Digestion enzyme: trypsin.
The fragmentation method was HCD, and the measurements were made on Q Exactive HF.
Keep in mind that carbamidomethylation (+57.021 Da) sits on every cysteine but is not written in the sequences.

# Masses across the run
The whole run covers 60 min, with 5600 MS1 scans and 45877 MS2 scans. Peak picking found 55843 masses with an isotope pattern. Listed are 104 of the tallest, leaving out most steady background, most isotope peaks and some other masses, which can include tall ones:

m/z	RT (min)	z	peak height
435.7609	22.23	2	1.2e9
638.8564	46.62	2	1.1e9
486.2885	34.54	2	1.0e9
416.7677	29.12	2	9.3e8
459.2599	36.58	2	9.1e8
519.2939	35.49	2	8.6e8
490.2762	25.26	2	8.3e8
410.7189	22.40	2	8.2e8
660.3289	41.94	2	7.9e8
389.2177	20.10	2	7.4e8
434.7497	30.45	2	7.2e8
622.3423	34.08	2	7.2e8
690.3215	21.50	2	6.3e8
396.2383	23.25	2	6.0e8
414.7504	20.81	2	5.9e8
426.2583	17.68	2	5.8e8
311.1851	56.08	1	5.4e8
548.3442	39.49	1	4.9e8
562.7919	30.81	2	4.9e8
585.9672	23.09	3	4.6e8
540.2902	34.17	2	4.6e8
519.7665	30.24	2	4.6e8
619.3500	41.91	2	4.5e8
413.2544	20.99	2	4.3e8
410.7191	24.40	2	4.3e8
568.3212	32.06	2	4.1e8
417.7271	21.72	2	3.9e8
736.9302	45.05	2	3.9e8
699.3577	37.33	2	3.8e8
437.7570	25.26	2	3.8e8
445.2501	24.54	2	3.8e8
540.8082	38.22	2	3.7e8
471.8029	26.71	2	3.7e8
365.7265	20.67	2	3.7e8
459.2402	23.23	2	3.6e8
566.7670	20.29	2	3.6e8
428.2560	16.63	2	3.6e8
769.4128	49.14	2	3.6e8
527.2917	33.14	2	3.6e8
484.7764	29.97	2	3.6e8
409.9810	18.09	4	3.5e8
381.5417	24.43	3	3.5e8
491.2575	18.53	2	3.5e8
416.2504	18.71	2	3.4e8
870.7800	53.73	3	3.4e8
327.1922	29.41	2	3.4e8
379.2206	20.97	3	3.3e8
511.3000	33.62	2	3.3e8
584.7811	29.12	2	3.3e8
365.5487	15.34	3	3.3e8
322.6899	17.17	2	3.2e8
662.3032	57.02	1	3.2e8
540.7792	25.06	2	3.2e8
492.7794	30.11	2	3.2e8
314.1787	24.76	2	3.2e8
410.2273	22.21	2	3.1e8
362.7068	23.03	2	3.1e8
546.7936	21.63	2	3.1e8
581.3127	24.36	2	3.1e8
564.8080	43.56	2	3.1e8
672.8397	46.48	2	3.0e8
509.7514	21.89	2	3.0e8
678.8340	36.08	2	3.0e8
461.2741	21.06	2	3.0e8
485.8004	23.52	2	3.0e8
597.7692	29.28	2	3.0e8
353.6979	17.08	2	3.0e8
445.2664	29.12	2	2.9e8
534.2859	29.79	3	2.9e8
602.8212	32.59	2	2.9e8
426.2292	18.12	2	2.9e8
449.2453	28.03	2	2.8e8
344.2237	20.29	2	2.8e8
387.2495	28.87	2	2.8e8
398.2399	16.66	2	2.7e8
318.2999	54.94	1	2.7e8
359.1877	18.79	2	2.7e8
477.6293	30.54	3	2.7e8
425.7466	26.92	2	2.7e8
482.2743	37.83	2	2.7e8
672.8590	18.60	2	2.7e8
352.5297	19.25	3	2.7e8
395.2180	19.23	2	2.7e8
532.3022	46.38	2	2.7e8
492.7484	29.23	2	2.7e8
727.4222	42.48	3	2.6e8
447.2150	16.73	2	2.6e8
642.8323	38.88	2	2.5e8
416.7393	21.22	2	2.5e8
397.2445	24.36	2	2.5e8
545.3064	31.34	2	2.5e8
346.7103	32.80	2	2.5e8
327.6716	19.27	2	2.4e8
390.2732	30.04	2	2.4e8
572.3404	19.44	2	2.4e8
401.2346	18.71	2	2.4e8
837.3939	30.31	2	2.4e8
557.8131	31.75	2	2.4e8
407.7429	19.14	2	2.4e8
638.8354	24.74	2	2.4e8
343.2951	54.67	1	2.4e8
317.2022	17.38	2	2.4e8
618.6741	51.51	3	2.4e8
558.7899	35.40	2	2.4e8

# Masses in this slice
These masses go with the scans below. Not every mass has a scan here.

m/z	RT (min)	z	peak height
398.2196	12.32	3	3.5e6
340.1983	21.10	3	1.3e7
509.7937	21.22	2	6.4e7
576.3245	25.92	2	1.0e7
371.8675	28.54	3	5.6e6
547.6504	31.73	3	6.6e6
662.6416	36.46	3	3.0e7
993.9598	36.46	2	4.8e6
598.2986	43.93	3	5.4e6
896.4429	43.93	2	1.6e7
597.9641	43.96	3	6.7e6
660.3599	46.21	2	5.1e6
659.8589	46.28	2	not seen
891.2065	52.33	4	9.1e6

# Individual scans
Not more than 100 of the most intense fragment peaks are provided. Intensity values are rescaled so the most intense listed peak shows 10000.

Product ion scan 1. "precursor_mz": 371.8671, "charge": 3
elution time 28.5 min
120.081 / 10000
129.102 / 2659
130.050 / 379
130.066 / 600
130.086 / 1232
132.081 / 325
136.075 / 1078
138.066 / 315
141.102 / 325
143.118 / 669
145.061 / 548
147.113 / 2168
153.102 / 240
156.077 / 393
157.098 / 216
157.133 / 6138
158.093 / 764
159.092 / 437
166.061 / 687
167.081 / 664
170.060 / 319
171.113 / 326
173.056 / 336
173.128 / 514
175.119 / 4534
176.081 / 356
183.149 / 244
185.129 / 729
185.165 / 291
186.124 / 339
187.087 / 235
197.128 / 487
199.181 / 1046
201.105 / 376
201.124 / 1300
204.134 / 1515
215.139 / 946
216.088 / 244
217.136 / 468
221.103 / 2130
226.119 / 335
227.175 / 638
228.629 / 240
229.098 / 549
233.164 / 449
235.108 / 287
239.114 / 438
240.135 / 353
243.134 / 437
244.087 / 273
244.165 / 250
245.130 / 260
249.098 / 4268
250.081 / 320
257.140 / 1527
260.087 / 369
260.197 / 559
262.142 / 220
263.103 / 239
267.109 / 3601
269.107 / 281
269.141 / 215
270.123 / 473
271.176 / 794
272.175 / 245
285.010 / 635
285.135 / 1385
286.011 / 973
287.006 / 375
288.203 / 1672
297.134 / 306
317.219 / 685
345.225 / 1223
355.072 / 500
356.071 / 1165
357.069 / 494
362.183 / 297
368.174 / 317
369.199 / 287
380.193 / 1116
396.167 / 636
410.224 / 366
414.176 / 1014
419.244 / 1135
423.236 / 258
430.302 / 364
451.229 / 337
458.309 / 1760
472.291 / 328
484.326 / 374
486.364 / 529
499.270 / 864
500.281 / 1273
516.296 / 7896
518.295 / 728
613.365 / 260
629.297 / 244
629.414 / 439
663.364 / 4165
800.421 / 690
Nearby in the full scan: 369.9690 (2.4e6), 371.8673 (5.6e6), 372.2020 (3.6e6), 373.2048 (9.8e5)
Likeliest peptide: ALEHFPMLR
ID confidence: 0.99
Next best: n/a
Assignments: F immonium at 120.081 | a(2) at 157.133 | y(1)-17 at 158.093 | y(1) at 175.119 | b(2) at 185.129 | internal PM-28 at 201.105 | internal LE-28 at 215.139 | b(4)^2+ at 226.119 | internal PM at 229.098 | internal EH-28 at 239.114 | internal LE at 243.134 | internal FP at 245.130 | internal EH-18 at 249.098 | internal HF-28 at 257.140 | internal EH at 267.109 | y(2)-17 at 271.176 | internal HF at 285.135 | y(2) at 288.203 | internal LEH-18 at 362.183 | internal LEH at 380.193 | internal EHF-18 at 396.167 | internal EHF at 414.176 | y(3) at 419.244 | a(4) at 423.236 | b(4) at 451.229 | y(4)-17 at 499.270 | y(4) at 516.296 | y(5) at 663.364 | y(6) at 800.421

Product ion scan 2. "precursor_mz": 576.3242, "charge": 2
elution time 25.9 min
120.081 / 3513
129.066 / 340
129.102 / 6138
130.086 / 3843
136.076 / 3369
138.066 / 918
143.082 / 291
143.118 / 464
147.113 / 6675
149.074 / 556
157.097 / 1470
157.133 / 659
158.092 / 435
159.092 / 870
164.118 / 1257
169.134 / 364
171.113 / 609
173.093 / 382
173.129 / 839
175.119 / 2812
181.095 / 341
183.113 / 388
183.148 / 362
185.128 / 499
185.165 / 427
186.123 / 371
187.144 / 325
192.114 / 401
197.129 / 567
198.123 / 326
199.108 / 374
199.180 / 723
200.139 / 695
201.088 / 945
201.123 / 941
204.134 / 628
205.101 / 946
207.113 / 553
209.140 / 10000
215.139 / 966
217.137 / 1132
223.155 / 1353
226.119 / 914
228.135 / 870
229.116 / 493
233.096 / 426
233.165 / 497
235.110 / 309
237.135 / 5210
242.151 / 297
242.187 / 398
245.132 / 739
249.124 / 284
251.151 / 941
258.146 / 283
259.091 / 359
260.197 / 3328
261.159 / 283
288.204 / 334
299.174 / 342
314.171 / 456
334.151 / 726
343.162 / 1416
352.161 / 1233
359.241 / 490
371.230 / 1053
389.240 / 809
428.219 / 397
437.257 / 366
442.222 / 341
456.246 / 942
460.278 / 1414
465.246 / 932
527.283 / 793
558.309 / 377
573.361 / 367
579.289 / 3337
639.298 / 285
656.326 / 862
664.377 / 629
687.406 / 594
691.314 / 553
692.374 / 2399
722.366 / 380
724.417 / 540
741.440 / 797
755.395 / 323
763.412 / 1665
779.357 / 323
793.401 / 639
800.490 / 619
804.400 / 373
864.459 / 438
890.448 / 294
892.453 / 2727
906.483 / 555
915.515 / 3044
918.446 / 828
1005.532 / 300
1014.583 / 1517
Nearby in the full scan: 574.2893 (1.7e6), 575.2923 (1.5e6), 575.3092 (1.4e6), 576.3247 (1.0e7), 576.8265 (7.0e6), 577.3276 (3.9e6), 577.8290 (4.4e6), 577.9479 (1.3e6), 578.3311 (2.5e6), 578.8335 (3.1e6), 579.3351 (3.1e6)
Likeliest peptide: HVDINIAEIK
ID confidence: 0.99
Next best: n/a
Assignments: y(1)-18 at 129.102 | y(1)-17 at 130.086 | y(1) at 147.113 | internal IA-28 at 157.133 | internal AE-28 at 173.093 | internal IA at 185.128 | internal IN-28 at 200.139 | internal AE at 201.088 | a(2) at 209.140 | internal IN at 228.135 | b(2) at 237.135 | y(2)-18 at 242.187 | y(2) at 260.197 | internal NIA at 299.174 | internal IAE at 314.171 | b(3)-18 at 334.151 | internal DIN at 343.162 | b(3) at 352.161 | y(3)-18 at 371.230 | y(3) at 389.240 | internal DINI at 456.246 | y(4) at 460.278 | b(4) at 465.246 | y(5) at 573.361 | b(5) at 579.289 | a(6) at 664.377 | y(6) at 687.406 | b(6) at 692.374 | b(7) at 763.412 | y(7) at 800.490 | a(8) at 864.459 | b(8) at 892.453 | y(8) at 915.515 | b(9) at 1005.532 | y(9) at 1014.583

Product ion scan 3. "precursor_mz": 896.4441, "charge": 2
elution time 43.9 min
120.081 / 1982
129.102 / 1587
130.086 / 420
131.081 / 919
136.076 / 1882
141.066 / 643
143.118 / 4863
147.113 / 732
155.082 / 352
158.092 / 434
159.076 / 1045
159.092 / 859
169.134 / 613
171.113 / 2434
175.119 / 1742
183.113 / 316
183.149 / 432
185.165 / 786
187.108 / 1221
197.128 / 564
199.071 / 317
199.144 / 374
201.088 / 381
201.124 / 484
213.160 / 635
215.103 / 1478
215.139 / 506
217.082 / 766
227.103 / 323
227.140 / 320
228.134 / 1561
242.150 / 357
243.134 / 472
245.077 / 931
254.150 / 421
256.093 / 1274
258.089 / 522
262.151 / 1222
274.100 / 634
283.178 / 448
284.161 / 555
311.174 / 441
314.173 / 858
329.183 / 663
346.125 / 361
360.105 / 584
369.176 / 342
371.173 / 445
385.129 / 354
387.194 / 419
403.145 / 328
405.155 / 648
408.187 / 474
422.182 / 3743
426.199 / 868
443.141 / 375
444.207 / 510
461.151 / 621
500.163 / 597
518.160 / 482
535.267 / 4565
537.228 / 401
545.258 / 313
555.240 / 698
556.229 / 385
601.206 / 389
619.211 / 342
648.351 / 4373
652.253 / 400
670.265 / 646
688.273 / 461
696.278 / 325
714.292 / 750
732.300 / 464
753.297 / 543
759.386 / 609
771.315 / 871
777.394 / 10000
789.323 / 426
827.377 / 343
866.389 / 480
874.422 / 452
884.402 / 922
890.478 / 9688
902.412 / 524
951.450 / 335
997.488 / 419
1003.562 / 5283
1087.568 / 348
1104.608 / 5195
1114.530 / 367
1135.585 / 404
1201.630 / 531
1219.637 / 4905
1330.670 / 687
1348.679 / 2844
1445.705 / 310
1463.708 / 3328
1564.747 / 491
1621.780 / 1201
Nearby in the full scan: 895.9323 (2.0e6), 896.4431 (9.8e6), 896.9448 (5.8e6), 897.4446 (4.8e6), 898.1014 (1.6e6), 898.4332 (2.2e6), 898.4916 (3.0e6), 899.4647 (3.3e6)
Likeliest peptide: GLGTDEDTLIEIICSR
ID confidence: 0.99
Next best: n/a
Assignments: internal GT-28 at 131.081 | internal GT-18 at 141.066 | a(2) at 143.118 | y(1)-17 at 158.092 | internal GT at 159.076 | b(2) at 171.113 | y(1) at 175.119 | internal TL-18 at 197.128 | internal TD-18 at 199.071 | internal TL at 215.139 | internal TD at 217.082 | b(3) at 228.134 | internal IE at 243.134 | internal DE at 245.077 | y(2) at 262.151 | b(4)-18 at 311.174 | b(4) at 329.183 | internal TDE at 346.125 | internal DED at 360.105 | internal GTDE at 403.145 | y(3)-17 at 405.155 | y(3) at 422.182 | b(5)-18 at 426.199 | b(5) at 444.207 | internal TDED at 461.151 | y(4) at 535.267 | b(6)-18 at 555.240 | y(5) at 648.351 | b(7)-18 at 670.265 | b(7) at 688.273 | y(6)-18 at 759.386 | b(8)-18 at 771.315 | y(6) at 777.394 | b(8) at 789.323 | a(9) at 874.422 | b(9)-18 at 884.402 | y(7) at 890.478 | b(9) at 902.412 | b(10)-18 at 997.488 | y(8) at 1003.562 | y(9) at 1104.608 | y(10)-18 at 1201.630 | y(10) at 1219.637 | y(11)-18 at 1330.670 | y(11) at 1348.679 | y(12)-18 at 1445.705 | y(12) at 1463.708 | y(13) at 1564.747 | y(14) at 1621.780

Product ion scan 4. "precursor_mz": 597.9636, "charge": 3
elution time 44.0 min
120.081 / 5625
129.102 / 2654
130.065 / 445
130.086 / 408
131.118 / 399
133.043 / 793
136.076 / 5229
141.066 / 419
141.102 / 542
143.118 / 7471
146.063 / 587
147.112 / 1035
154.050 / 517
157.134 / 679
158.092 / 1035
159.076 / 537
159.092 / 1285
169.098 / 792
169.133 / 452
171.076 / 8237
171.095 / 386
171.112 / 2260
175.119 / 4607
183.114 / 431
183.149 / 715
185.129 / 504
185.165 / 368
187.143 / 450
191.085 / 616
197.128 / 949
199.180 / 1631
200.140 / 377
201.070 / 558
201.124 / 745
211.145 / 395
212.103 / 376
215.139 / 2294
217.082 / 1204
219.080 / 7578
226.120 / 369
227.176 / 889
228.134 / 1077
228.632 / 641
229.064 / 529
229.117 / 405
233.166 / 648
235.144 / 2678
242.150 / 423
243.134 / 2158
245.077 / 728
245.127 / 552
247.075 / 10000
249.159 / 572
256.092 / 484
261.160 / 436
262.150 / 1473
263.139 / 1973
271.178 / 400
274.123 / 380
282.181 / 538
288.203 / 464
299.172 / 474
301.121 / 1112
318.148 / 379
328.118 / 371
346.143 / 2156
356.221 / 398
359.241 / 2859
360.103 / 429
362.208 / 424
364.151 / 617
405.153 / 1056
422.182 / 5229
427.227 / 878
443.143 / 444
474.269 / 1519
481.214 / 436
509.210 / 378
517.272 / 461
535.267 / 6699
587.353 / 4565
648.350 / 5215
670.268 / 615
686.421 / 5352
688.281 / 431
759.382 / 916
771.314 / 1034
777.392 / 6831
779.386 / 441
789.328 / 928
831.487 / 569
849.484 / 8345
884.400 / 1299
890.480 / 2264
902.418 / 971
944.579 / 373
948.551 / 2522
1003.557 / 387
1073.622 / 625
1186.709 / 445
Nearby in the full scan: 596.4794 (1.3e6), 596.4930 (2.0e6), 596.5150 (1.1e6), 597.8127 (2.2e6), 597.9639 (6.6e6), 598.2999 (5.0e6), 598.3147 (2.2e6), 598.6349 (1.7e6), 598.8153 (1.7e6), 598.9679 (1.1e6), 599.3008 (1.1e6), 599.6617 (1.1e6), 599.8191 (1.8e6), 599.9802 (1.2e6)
Same neutral mass as scan 3, in a different charge state and at about the same time. Shared peaks include scan 3's y(1), y(2), y(3), y(4), y(5), y(6), y(7) and y(8).
Likeliest peptide: GLGTDEDTLIEIICSR
ID confidence: 0.99
Next best: n/a
Assignments: C(cam) immonium at 133.043 | a(2) at 143.118 | y(1)-17 at 158.092 | b(2) at 171.112 | y(1) at 175.119 | a(3) at 200.140 | b(3) at 228.134 | y(2)-17 at 245.127 | y(2) at 262.150 | internal LIE at 356.221 | internal DED at 360.103 | y(3)-17 at 405.153 | y(3) at 422.182 | y(4) at 535.267 | y(5) at 648.350 | b(7)-18 at 670.268 | b(7) at 688.281 | y(6)-18 at 759.382 | b(8)-18 at 771.314 | y(6) at 777.392 | b(8) at 789.328 | b(9)-18 at 884.400 | y(7) at 890.480 | b(9) at 902.418 | y(8) at 1003.557

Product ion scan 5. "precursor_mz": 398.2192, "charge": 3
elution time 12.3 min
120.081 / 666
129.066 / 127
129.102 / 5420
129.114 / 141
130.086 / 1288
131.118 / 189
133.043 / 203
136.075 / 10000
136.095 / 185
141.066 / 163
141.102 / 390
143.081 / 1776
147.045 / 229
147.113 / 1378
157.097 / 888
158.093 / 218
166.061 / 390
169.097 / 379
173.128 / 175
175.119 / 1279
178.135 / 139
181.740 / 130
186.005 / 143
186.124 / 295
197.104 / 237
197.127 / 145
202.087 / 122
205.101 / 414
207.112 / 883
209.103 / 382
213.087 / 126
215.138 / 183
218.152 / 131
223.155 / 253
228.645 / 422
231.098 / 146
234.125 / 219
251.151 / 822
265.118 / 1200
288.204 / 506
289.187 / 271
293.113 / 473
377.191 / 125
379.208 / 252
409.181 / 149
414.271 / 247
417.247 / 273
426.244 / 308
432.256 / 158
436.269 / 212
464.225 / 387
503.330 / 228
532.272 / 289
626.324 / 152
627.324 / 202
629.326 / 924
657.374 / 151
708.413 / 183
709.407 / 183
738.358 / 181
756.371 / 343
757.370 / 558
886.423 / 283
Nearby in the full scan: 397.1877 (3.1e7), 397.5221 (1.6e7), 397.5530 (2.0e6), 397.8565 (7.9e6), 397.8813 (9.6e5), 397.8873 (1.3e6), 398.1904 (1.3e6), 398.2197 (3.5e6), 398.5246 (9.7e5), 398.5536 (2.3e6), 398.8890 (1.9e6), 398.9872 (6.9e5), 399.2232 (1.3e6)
Likeliest peptide: GKLHQPDEIR
ID confidence: 0.90
Next best: n/a
Assignments: R immonium at 129.114 | b(3)-18^2+ at 141.102 | y(1)-17 at 158.093 | b(2)-17 at 169.097 | y(1) at 175.119 | b(2) at 186.124 | y(2) at 288.204 | y(3) at 417.247 | b(4) at 436.269 | y(4) at 532.272 | y(5) at 629.326

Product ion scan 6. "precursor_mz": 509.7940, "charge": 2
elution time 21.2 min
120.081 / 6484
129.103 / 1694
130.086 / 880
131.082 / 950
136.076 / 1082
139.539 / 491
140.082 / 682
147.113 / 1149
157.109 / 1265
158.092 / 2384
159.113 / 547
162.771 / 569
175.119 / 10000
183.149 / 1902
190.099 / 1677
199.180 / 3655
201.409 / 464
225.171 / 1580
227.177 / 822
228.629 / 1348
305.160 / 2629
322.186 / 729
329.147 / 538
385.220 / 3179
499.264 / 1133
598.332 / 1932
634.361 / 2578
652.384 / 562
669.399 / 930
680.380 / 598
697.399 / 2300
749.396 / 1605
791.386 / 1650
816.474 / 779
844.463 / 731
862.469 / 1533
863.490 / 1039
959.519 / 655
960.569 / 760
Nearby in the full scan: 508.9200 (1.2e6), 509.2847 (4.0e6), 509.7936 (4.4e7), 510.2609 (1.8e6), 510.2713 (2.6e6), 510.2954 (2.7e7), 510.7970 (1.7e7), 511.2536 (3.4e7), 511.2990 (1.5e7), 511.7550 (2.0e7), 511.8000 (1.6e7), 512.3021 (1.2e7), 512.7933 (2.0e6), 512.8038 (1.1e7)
Likeliest peptide: RIDNVVFR
ID confidence: 0.70
Next best: RLDNVVFR (0.30)
The I/L forms fit the peaks equally well.
Assignments (top candidate): F immonium at 120.081 | y(1)-18 at 157.109 | y(1)-17 at 158.092 | y(1) at 175.119 | y(2)-17 at 305.160 | y(2) at 322.186 | internal DNV at 329.147 | b(3) at 385.220 | b(4) at 499.264 | b(5) at 598.332 | y(5) at 634.361 | a(6) at 669.399 | b(6)-17 at 680.380 | b(6) at 697.399 | y(6) at 749.396 | a(7) at 816.474 | b(7) at 844.463 | y(7) at 862.469

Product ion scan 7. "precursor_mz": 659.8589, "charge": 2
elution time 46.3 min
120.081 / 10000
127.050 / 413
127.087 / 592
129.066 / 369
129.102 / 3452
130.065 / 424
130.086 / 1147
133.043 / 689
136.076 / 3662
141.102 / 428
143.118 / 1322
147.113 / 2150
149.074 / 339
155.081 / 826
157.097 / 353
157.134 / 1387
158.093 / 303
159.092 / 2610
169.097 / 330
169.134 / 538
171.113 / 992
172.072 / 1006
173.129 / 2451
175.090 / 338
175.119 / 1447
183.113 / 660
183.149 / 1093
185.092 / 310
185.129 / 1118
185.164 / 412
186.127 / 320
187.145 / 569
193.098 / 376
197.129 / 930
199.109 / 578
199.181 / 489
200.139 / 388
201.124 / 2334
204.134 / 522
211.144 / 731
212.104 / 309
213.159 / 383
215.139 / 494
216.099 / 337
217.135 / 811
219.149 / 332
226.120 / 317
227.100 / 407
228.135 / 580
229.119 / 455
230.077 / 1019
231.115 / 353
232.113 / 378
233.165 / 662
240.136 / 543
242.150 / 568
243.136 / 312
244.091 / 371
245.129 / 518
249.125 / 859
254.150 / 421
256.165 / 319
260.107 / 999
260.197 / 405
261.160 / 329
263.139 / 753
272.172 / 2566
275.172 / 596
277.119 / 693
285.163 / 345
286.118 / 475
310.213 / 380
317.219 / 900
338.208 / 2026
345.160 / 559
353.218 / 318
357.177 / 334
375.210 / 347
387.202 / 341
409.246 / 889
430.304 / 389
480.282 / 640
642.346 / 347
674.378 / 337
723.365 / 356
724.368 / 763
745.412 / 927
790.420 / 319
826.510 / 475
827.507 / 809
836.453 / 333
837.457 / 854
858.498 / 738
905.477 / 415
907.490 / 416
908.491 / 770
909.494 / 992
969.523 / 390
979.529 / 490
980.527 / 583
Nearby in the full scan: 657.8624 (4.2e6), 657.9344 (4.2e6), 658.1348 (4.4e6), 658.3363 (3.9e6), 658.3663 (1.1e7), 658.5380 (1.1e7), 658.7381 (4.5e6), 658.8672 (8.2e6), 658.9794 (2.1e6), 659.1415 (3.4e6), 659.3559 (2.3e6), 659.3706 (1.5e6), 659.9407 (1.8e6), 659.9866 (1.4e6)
Likeliest peptide: SLMQLAEDLGIK picked at isotope +1
ID confidence: 0.99
Next best: n/a
Assignments: y(1)-18 at 129.102 | y(1)-17 at 130.086 | y(1) at 147.113 | a(2) at 173.129 | b(2)-18 at 183.113 | b(2) at 201.124 | y(2) at 260.197 | y(3) at 317.219 | y(4) at 430.304 | y(6) at 674.378 | y(7) at 745.412 | y(8) at 858.498 | y(9)-17 at 969.523

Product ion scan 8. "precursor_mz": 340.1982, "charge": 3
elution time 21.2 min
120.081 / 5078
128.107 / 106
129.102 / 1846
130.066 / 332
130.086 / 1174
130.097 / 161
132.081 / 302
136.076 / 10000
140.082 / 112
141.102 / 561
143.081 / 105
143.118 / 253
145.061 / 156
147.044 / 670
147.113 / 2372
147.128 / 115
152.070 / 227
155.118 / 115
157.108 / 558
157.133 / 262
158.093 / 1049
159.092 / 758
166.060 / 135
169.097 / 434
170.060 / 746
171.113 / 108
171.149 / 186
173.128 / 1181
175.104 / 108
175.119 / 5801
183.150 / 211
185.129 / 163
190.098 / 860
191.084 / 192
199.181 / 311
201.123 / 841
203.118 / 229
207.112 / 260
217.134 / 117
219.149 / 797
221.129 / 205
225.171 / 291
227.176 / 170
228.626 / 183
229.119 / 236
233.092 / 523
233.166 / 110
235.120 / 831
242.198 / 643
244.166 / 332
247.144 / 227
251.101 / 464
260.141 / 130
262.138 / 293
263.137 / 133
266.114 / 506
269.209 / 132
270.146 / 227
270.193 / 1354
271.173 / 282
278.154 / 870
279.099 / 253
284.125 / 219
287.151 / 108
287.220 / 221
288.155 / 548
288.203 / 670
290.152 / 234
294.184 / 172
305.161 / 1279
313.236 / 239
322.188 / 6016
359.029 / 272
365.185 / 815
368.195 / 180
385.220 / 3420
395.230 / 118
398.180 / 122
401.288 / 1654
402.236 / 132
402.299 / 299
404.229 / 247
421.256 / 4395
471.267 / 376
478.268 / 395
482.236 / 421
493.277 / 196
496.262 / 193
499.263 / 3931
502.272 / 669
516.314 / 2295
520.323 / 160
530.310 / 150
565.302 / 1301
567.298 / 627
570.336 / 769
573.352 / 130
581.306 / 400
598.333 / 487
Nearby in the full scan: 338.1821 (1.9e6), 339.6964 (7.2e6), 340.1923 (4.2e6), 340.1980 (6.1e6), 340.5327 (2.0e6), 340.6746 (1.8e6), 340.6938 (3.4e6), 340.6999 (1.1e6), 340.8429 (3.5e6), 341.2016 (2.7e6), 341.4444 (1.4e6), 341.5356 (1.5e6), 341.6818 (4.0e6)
Likeliest peptide: RIDNVVFR
ID confidence: 0.70
Next best: RLDNVVFR (0.30)
The I/L forms fit the peaks equally well.
Assignments (top candidate): F immonium at 120.081 | y(1)-18 at 157.108 | y(1)-17 at 158.093 | y(1) at 175.119 | internal ID-28 at 201.123 | internal VF-28 at 219.149 | internal ID at 229.119 | a(2) at 242.198 | internal VF at 247.144 | b(2) at 270.193 | y(2)-17 at 305.161 | y(2) at 322.188 | b(3)-17 at 368.195 | b(3) at 385.220 | y(3)-17 at 404.229 | y(3) at 421.256 | a(4) at 471.267 | b(4)-17 at 482.236 | b(4) at 499.263 | y(4) at 520.323 | a(5) at 570.336 | b(5)-17 at 581.306 | b(5) at 598.333

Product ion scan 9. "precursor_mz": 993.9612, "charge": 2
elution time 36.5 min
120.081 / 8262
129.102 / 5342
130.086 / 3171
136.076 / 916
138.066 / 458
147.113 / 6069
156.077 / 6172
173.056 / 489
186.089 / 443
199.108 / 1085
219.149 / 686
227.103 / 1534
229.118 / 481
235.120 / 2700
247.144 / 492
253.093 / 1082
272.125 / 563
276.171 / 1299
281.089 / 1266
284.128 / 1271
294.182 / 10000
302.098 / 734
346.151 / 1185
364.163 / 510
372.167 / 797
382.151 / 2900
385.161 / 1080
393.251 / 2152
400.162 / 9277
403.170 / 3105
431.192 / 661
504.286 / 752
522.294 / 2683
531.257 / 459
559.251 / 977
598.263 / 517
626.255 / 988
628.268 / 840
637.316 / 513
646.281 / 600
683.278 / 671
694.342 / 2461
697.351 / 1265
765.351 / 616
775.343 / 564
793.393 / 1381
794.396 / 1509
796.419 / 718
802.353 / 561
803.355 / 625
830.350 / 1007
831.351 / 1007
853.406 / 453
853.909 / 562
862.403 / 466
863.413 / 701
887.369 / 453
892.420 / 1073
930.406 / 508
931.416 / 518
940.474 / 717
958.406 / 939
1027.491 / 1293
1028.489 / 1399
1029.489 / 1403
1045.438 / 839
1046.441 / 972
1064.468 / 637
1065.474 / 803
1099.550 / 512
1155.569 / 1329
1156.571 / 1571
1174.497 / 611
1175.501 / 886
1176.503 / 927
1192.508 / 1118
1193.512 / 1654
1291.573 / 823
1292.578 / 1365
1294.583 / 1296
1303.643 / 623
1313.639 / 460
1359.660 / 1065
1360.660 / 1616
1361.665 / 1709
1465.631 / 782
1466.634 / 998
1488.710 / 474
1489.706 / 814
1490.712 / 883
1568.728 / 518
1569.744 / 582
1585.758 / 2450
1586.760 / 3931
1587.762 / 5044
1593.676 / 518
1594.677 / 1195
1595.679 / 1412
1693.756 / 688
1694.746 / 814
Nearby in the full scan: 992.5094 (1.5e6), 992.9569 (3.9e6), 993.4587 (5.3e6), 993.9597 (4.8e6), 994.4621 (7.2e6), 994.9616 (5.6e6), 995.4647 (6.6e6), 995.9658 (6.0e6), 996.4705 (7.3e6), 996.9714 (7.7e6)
Likeliest peptide: FDHPEGFGASFVGDQ[+0.9840]VFK picked at isotope +2
ID confidence: 0.90
Next best: n/a
Assignments: F immonium at 120.081 | y(1)-18 at 129.102 | y(1)-17 at 130.086 | y(1) at 147.113 | internal GD at 173.056 | internal PE-28 at 199.108 | internal FV-28 at 219.149 | internal PE at 227.103 | internal Q[+0.9840]V at 229.118 | internal HP at 235.120 | internal FV at 247.144 | internal DH at 253.093 | internal VGD at 272.125 | y(2)-18 at 276.171 | y(2) at 294.182 | internal GDQ[+0.9840] at 302.098 | internal HPE-18 at 346.151 | internal HPE at 364.163 | a(3) at 372.167 | b(3)-18 at 382.151 | y(3) at 393.251 | b(3) at 400.162 | internal PEGF at 431.192 | y(4) at 522.294 | internal PEGFGA at 559.251 | a(5) at 598.263 | b(5) at 626.255 | y(5) at 637.316 | b(6) at 683.278 | y(6) at 694.342 | a(7) at 802.353 | a(7) isotope at 803.355 | b(7) at 830.350 | b(7) isotope at 831.351 | b(8) at 887.369 | a(9) at 930.406 | a(9) isotope at 931.416 | y(8) at 940.474 | b(9) at 958.406 | b(10) at 1045.438 | b(10) isotope at 1046.441 | y(11) at 1155.569 | y(11) isotope at 1156.571 | b(11)-18 at 1174.497 | b(11)-18 isotope at 1175.501 | b(11)-18 2nd isotope at 1176.503 | b(11) at 1192.508 | b(11) isotope at 1193.512 | b(12) at 1291.573 | b(12) isotope at 1292.578 | y(13) at 1359.660 | y(13) isotope at 1360.660 | y(13) 2nd isotope at 1361.665 | y(14) at 1488.710 | y(14) isotope at 1489.706 | y(14) 2nd isotope at 1490.712 | y(15)-17 at 1568.728 | y(15)-17 isotope at 1569.744 | y(15) at 1585.758 | y(15) isotope at 1586.760 | y(15) 2nd isotope at 1587.762

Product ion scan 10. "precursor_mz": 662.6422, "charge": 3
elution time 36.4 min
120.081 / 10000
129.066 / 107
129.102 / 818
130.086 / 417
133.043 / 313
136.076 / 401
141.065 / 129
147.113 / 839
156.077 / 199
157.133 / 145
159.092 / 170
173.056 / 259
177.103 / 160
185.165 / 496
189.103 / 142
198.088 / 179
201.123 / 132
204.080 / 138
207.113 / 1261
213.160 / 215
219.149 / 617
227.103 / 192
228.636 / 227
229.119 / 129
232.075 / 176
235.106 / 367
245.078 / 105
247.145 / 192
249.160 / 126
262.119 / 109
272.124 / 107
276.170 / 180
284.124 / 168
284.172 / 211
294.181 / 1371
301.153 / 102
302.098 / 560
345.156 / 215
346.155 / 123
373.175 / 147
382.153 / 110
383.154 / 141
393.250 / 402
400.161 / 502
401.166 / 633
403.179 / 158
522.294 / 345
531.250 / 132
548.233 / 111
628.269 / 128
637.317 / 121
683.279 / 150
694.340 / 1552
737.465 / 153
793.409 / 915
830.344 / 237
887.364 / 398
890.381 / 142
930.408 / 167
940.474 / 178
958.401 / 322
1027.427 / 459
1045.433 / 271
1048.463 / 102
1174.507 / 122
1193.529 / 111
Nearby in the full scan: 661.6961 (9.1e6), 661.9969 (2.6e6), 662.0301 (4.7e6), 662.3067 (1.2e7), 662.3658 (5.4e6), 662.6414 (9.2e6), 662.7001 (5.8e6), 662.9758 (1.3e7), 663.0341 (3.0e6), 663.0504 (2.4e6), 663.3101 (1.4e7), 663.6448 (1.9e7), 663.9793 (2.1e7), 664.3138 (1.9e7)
Likeliest peptide: FDHPEGFGASFVGDQ[+0.9840]VFK picked at isotope +1
ID confidence: 0.90
Next best: n/a
Assignments: F immonium at 120.081 | internal GA at 129.066 | y(1)-18 at 129.102 | y(1)-17 at 130.086 | y(1) at 147.113 | internal GD at 173.056 | internal Q[+0.9840]V-28 at 201.123 | internal FV-28 at 219.149 | internal PE at 227.103 | internal Q[+0.9840]V at 229.119 | a(2) at 235.106 | internal DQ[+0.9840] at 245.078 | internal FV at 247.145 | internal GFG at 262.119 | internal VGD at 272.124 | y(2)-18 at 276.170 | internal PEG at 284.124 | y(2) at 294.181 | internal GDQ[+0.9840] at 302.098 | b(3)-18 at 382.153 | y(3) at 393.250 | b(3) at 400.161 | internal VGDQ[+0.9840] at 401.166 | y(4) at 522.294 | y(5) at 637.317 | b(6) at 683.279 | y(6) at 694.340 | y(7) at 793.409 | b(7) at 830.344 | b(8) at 887.364 | a(9) at 930.408 | y(8) at 940.474 | b(9) at 958.401 | b(10)-18 at 1027.427 | b(10) at 1045.433 | b(11)-18 at 1174.507

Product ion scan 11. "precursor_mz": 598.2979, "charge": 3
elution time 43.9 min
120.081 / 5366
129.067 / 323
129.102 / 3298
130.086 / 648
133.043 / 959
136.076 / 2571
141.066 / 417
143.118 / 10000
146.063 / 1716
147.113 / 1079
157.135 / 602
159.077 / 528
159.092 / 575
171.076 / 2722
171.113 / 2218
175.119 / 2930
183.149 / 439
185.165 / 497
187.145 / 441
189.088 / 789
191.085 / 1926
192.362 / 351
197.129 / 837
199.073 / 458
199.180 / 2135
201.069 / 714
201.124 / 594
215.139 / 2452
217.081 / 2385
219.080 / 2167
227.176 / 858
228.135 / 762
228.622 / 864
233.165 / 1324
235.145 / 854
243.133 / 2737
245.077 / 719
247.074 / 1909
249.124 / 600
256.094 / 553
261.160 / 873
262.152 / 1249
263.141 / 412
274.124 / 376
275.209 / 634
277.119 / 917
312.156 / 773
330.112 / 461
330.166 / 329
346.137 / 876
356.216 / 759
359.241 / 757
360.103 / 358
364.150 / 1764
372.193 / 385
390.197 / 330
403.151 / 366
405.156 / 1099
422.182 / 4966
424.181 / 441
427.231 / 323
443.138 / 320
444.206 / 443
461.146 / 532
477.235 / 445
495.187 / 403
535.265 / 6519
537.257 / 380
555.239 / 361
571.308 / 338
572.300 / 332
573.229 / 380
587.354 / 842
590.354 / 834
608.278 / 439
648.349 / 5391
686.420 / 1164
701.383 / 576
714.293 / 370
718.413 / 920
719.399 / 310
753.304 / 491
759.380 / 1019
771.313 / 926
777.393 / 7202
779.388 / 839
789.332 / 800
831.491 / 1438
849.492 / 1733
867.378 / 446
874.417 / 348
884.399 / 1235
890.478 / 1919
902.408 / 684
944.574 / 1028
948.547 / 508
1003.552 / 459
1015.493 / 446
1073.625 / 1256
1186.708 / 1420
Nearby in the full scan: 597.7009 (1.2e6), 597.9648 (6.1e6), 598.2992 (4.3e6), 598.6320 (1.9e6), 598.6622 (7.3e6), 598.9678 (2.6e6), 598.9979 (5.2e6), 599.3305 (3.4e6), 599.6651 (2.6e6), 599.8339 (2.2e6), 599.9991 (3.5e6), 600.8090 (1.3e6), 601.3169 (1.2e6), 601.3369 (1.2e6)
Likeliest peptide: GLGTDEDTLIEIICSR picked at isotope +1
ID confidence: 0.99
Next best: n/a
Assignments: C(cam) immonium at 133.043 | a(2) at 143.118 | b(2) at 171.113 | y(1) at 175.119 | b(3) at 228.135 | y(2) at 262.152 | internal DTL-18 at 312.156 | internal DTL at 330.166 | internal LIE at 356.216 | internal DED at 360.103 | y(3)-17 at 405.156 | y(3) at 422.182 | b(5) at 444.206 | y(4) at 535.265 | b(6)-18 at 555.239 | y(5) at 648.349 | y(6)-18 at 759.380 | b(8)-18 at 771.313 | y(6) at 777.393 | b(8) at 789.332 | a(9) at 874.417 | b(9)-18 at 884.399 | y(7) at 890.478 | b(9) at 902.408 | y(8) at 1003.552 | b(10) at 1015.493

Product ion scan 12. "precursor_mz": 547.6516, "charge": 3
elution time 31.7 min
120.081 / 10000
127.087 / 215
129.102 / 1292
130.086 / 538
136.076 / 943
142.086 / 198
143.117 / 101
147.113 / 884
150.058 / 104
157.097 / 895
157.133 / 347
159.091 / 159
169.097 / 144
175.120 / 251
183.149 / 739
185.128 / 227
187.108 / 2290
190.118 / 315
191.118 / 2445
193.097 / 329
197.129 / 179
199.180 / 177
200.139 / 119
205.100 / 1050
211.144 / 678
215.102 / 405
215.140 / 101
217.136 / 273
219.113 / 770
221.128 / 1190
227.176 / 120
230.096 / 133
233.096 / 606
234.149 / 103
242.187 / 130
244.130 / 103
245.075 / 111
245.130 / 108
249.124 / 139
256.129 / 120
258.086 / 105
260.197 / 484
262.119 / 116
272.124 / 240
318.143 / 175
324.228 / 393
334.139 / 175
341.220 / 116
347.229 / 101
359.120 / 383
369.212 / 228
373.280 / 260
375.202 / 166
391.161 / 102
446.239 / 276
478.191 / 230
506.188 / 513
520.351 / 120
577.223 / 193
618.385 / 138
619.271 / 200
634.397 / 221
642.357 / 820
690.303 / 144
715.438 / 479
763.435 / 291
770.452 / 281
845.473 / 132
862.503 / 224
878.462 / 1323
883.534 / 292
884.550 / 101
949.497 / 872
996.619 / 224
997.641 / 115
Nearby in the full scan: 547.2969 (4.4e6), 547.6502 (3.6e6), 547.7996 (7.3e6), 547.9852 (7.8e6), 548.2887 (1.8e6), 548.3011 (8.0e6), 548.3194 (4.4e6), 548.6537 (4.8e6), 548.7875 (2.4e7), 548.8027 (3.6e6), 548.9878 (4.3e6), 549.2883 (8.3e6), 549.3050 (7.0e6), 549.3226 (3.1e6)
Likeliest peptide: DVGYPIILKPVAGGGGK
ID confidence: 0.99
Next best: n/a
Assignments: y(1)-18 at 129.102 | y(1)-17 at 130.086 | Y immonium at 136.076 | y(1) at 147.113 | a(2) at 187.108 | b(2) at 215.102 | a(3) at 244.130 | b(3) at 272.124 | y(5) at 375.202 | y(6) at 446.239 | y(8) at 642.357 | y(9) at 770.452 | y(10) at 883.534 | y(11) at 996.619

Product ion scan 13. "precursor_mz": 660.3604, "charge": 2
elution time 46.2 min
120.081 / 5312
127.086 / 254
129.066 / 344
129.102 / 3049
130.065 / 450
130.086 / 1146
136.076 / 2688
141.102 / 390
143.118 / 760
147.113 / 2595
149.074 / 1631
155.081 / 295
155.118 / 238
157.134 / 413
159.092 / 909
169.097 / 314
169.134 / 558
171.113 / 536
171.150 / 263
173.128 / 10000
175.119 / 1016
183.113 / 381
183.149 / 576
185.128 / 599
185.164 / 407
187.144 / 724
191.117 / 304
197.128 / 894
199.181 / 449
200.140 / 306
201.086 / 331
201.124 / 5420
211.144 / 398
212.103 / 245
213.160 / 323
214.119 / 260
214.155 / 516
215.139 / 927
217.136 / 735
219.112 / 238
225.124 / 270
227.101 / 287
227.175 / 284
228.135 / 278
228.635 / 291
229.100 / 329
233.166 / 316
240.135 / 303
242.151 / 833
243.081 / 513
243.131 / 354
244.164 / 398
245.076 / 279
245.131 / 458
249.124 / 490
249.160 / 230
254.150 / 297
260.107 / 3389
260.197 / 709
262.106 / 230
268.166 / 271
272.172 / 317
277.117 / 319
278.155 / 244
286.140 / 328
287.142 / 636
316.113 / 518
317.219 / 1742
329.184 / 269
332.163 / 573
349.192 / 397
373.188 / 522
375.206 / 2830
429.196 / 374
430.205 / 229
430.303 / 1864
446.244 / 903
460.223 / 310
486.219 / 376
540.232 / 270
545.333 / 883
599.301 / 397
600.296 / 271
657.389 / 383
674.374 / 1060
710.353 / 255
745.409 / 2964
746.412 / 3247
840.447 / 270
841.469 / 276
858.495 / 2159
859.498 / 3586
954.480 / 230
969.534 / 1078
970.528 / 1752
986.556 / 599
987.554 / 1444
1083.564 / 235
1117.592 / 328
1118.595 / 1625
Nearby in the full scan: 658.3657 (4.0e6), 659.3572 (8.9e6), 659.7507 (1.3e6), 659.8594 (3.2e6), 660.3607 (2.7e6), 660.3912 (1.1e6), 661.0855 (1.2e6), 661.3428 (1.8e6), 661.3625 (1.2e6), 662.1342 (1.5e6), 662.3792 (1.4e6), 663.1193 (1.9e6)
Likeliest peptide: SLMQLAEDLGIK picked at isotope +2
ID confidence: 0.99
Next best: n/a
Assignments: y(1)-18 at 129.102 | y(1)-17 at 130.086 | y(1) at 147.113 | a(2) at 173.128 | b(2)-18 at 183.113 | b(2) at 201.124 | y(2) at 260.197 | internal DLG at 286.140 | internal AED at 316.113 | y(3) at 317.219 | b(3) at 332.163 | internal LMQ at 373.188 | internal LAED at 429.196 | y(4) at 430.303 | b(4) at 460.223 | y(5) at 545.333 | y(6) at 674.374 | y(7) at 745.409 | y(7) isotope at 746.412 | y(8)-17 at 841.469 | y(8) at 858.495 | y(8) isotope at 859.498 | y(9)-17 at 969.534 | y(9)-17 isotope at 970.528 | y(9) at 986.556 | y(9) isotope at 987.554 | y(10) at 1117.592 | y(10) isotope at 1118.595

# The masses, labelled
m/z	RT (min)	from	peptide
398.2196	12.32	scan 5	GKLHQPDEIR
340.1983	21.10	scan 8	RIDNVVFR (I or L uncertain)
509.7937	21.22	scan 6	RIDNVVFR (I or L uncertain)
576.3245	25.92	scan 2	HVDINIAEIK
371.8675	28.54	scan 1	ALEHFPMLR
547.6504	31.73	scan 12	DVGYPIILKPVAGGGGK
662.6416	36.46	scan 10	FDHPEGFGASFVGDQ[+0.9840]VFK picked at isotope +1
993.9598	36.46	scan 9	FDHPEGFGASFVGDQ[+0.9840]VFK picked at isotope +2
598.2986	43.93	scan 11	GLGTDEDTLIEIICSR picked at isotope +1
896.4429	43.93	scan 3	GLGTDEDTLIEIICSR
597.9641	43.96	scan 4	GLGTDEDTLIEIICSR
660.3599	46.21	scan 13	SLMQLAEDLGIK picked at isotope +2
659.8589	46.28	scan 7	SLMQLAEDLGIK picked at isotope +1
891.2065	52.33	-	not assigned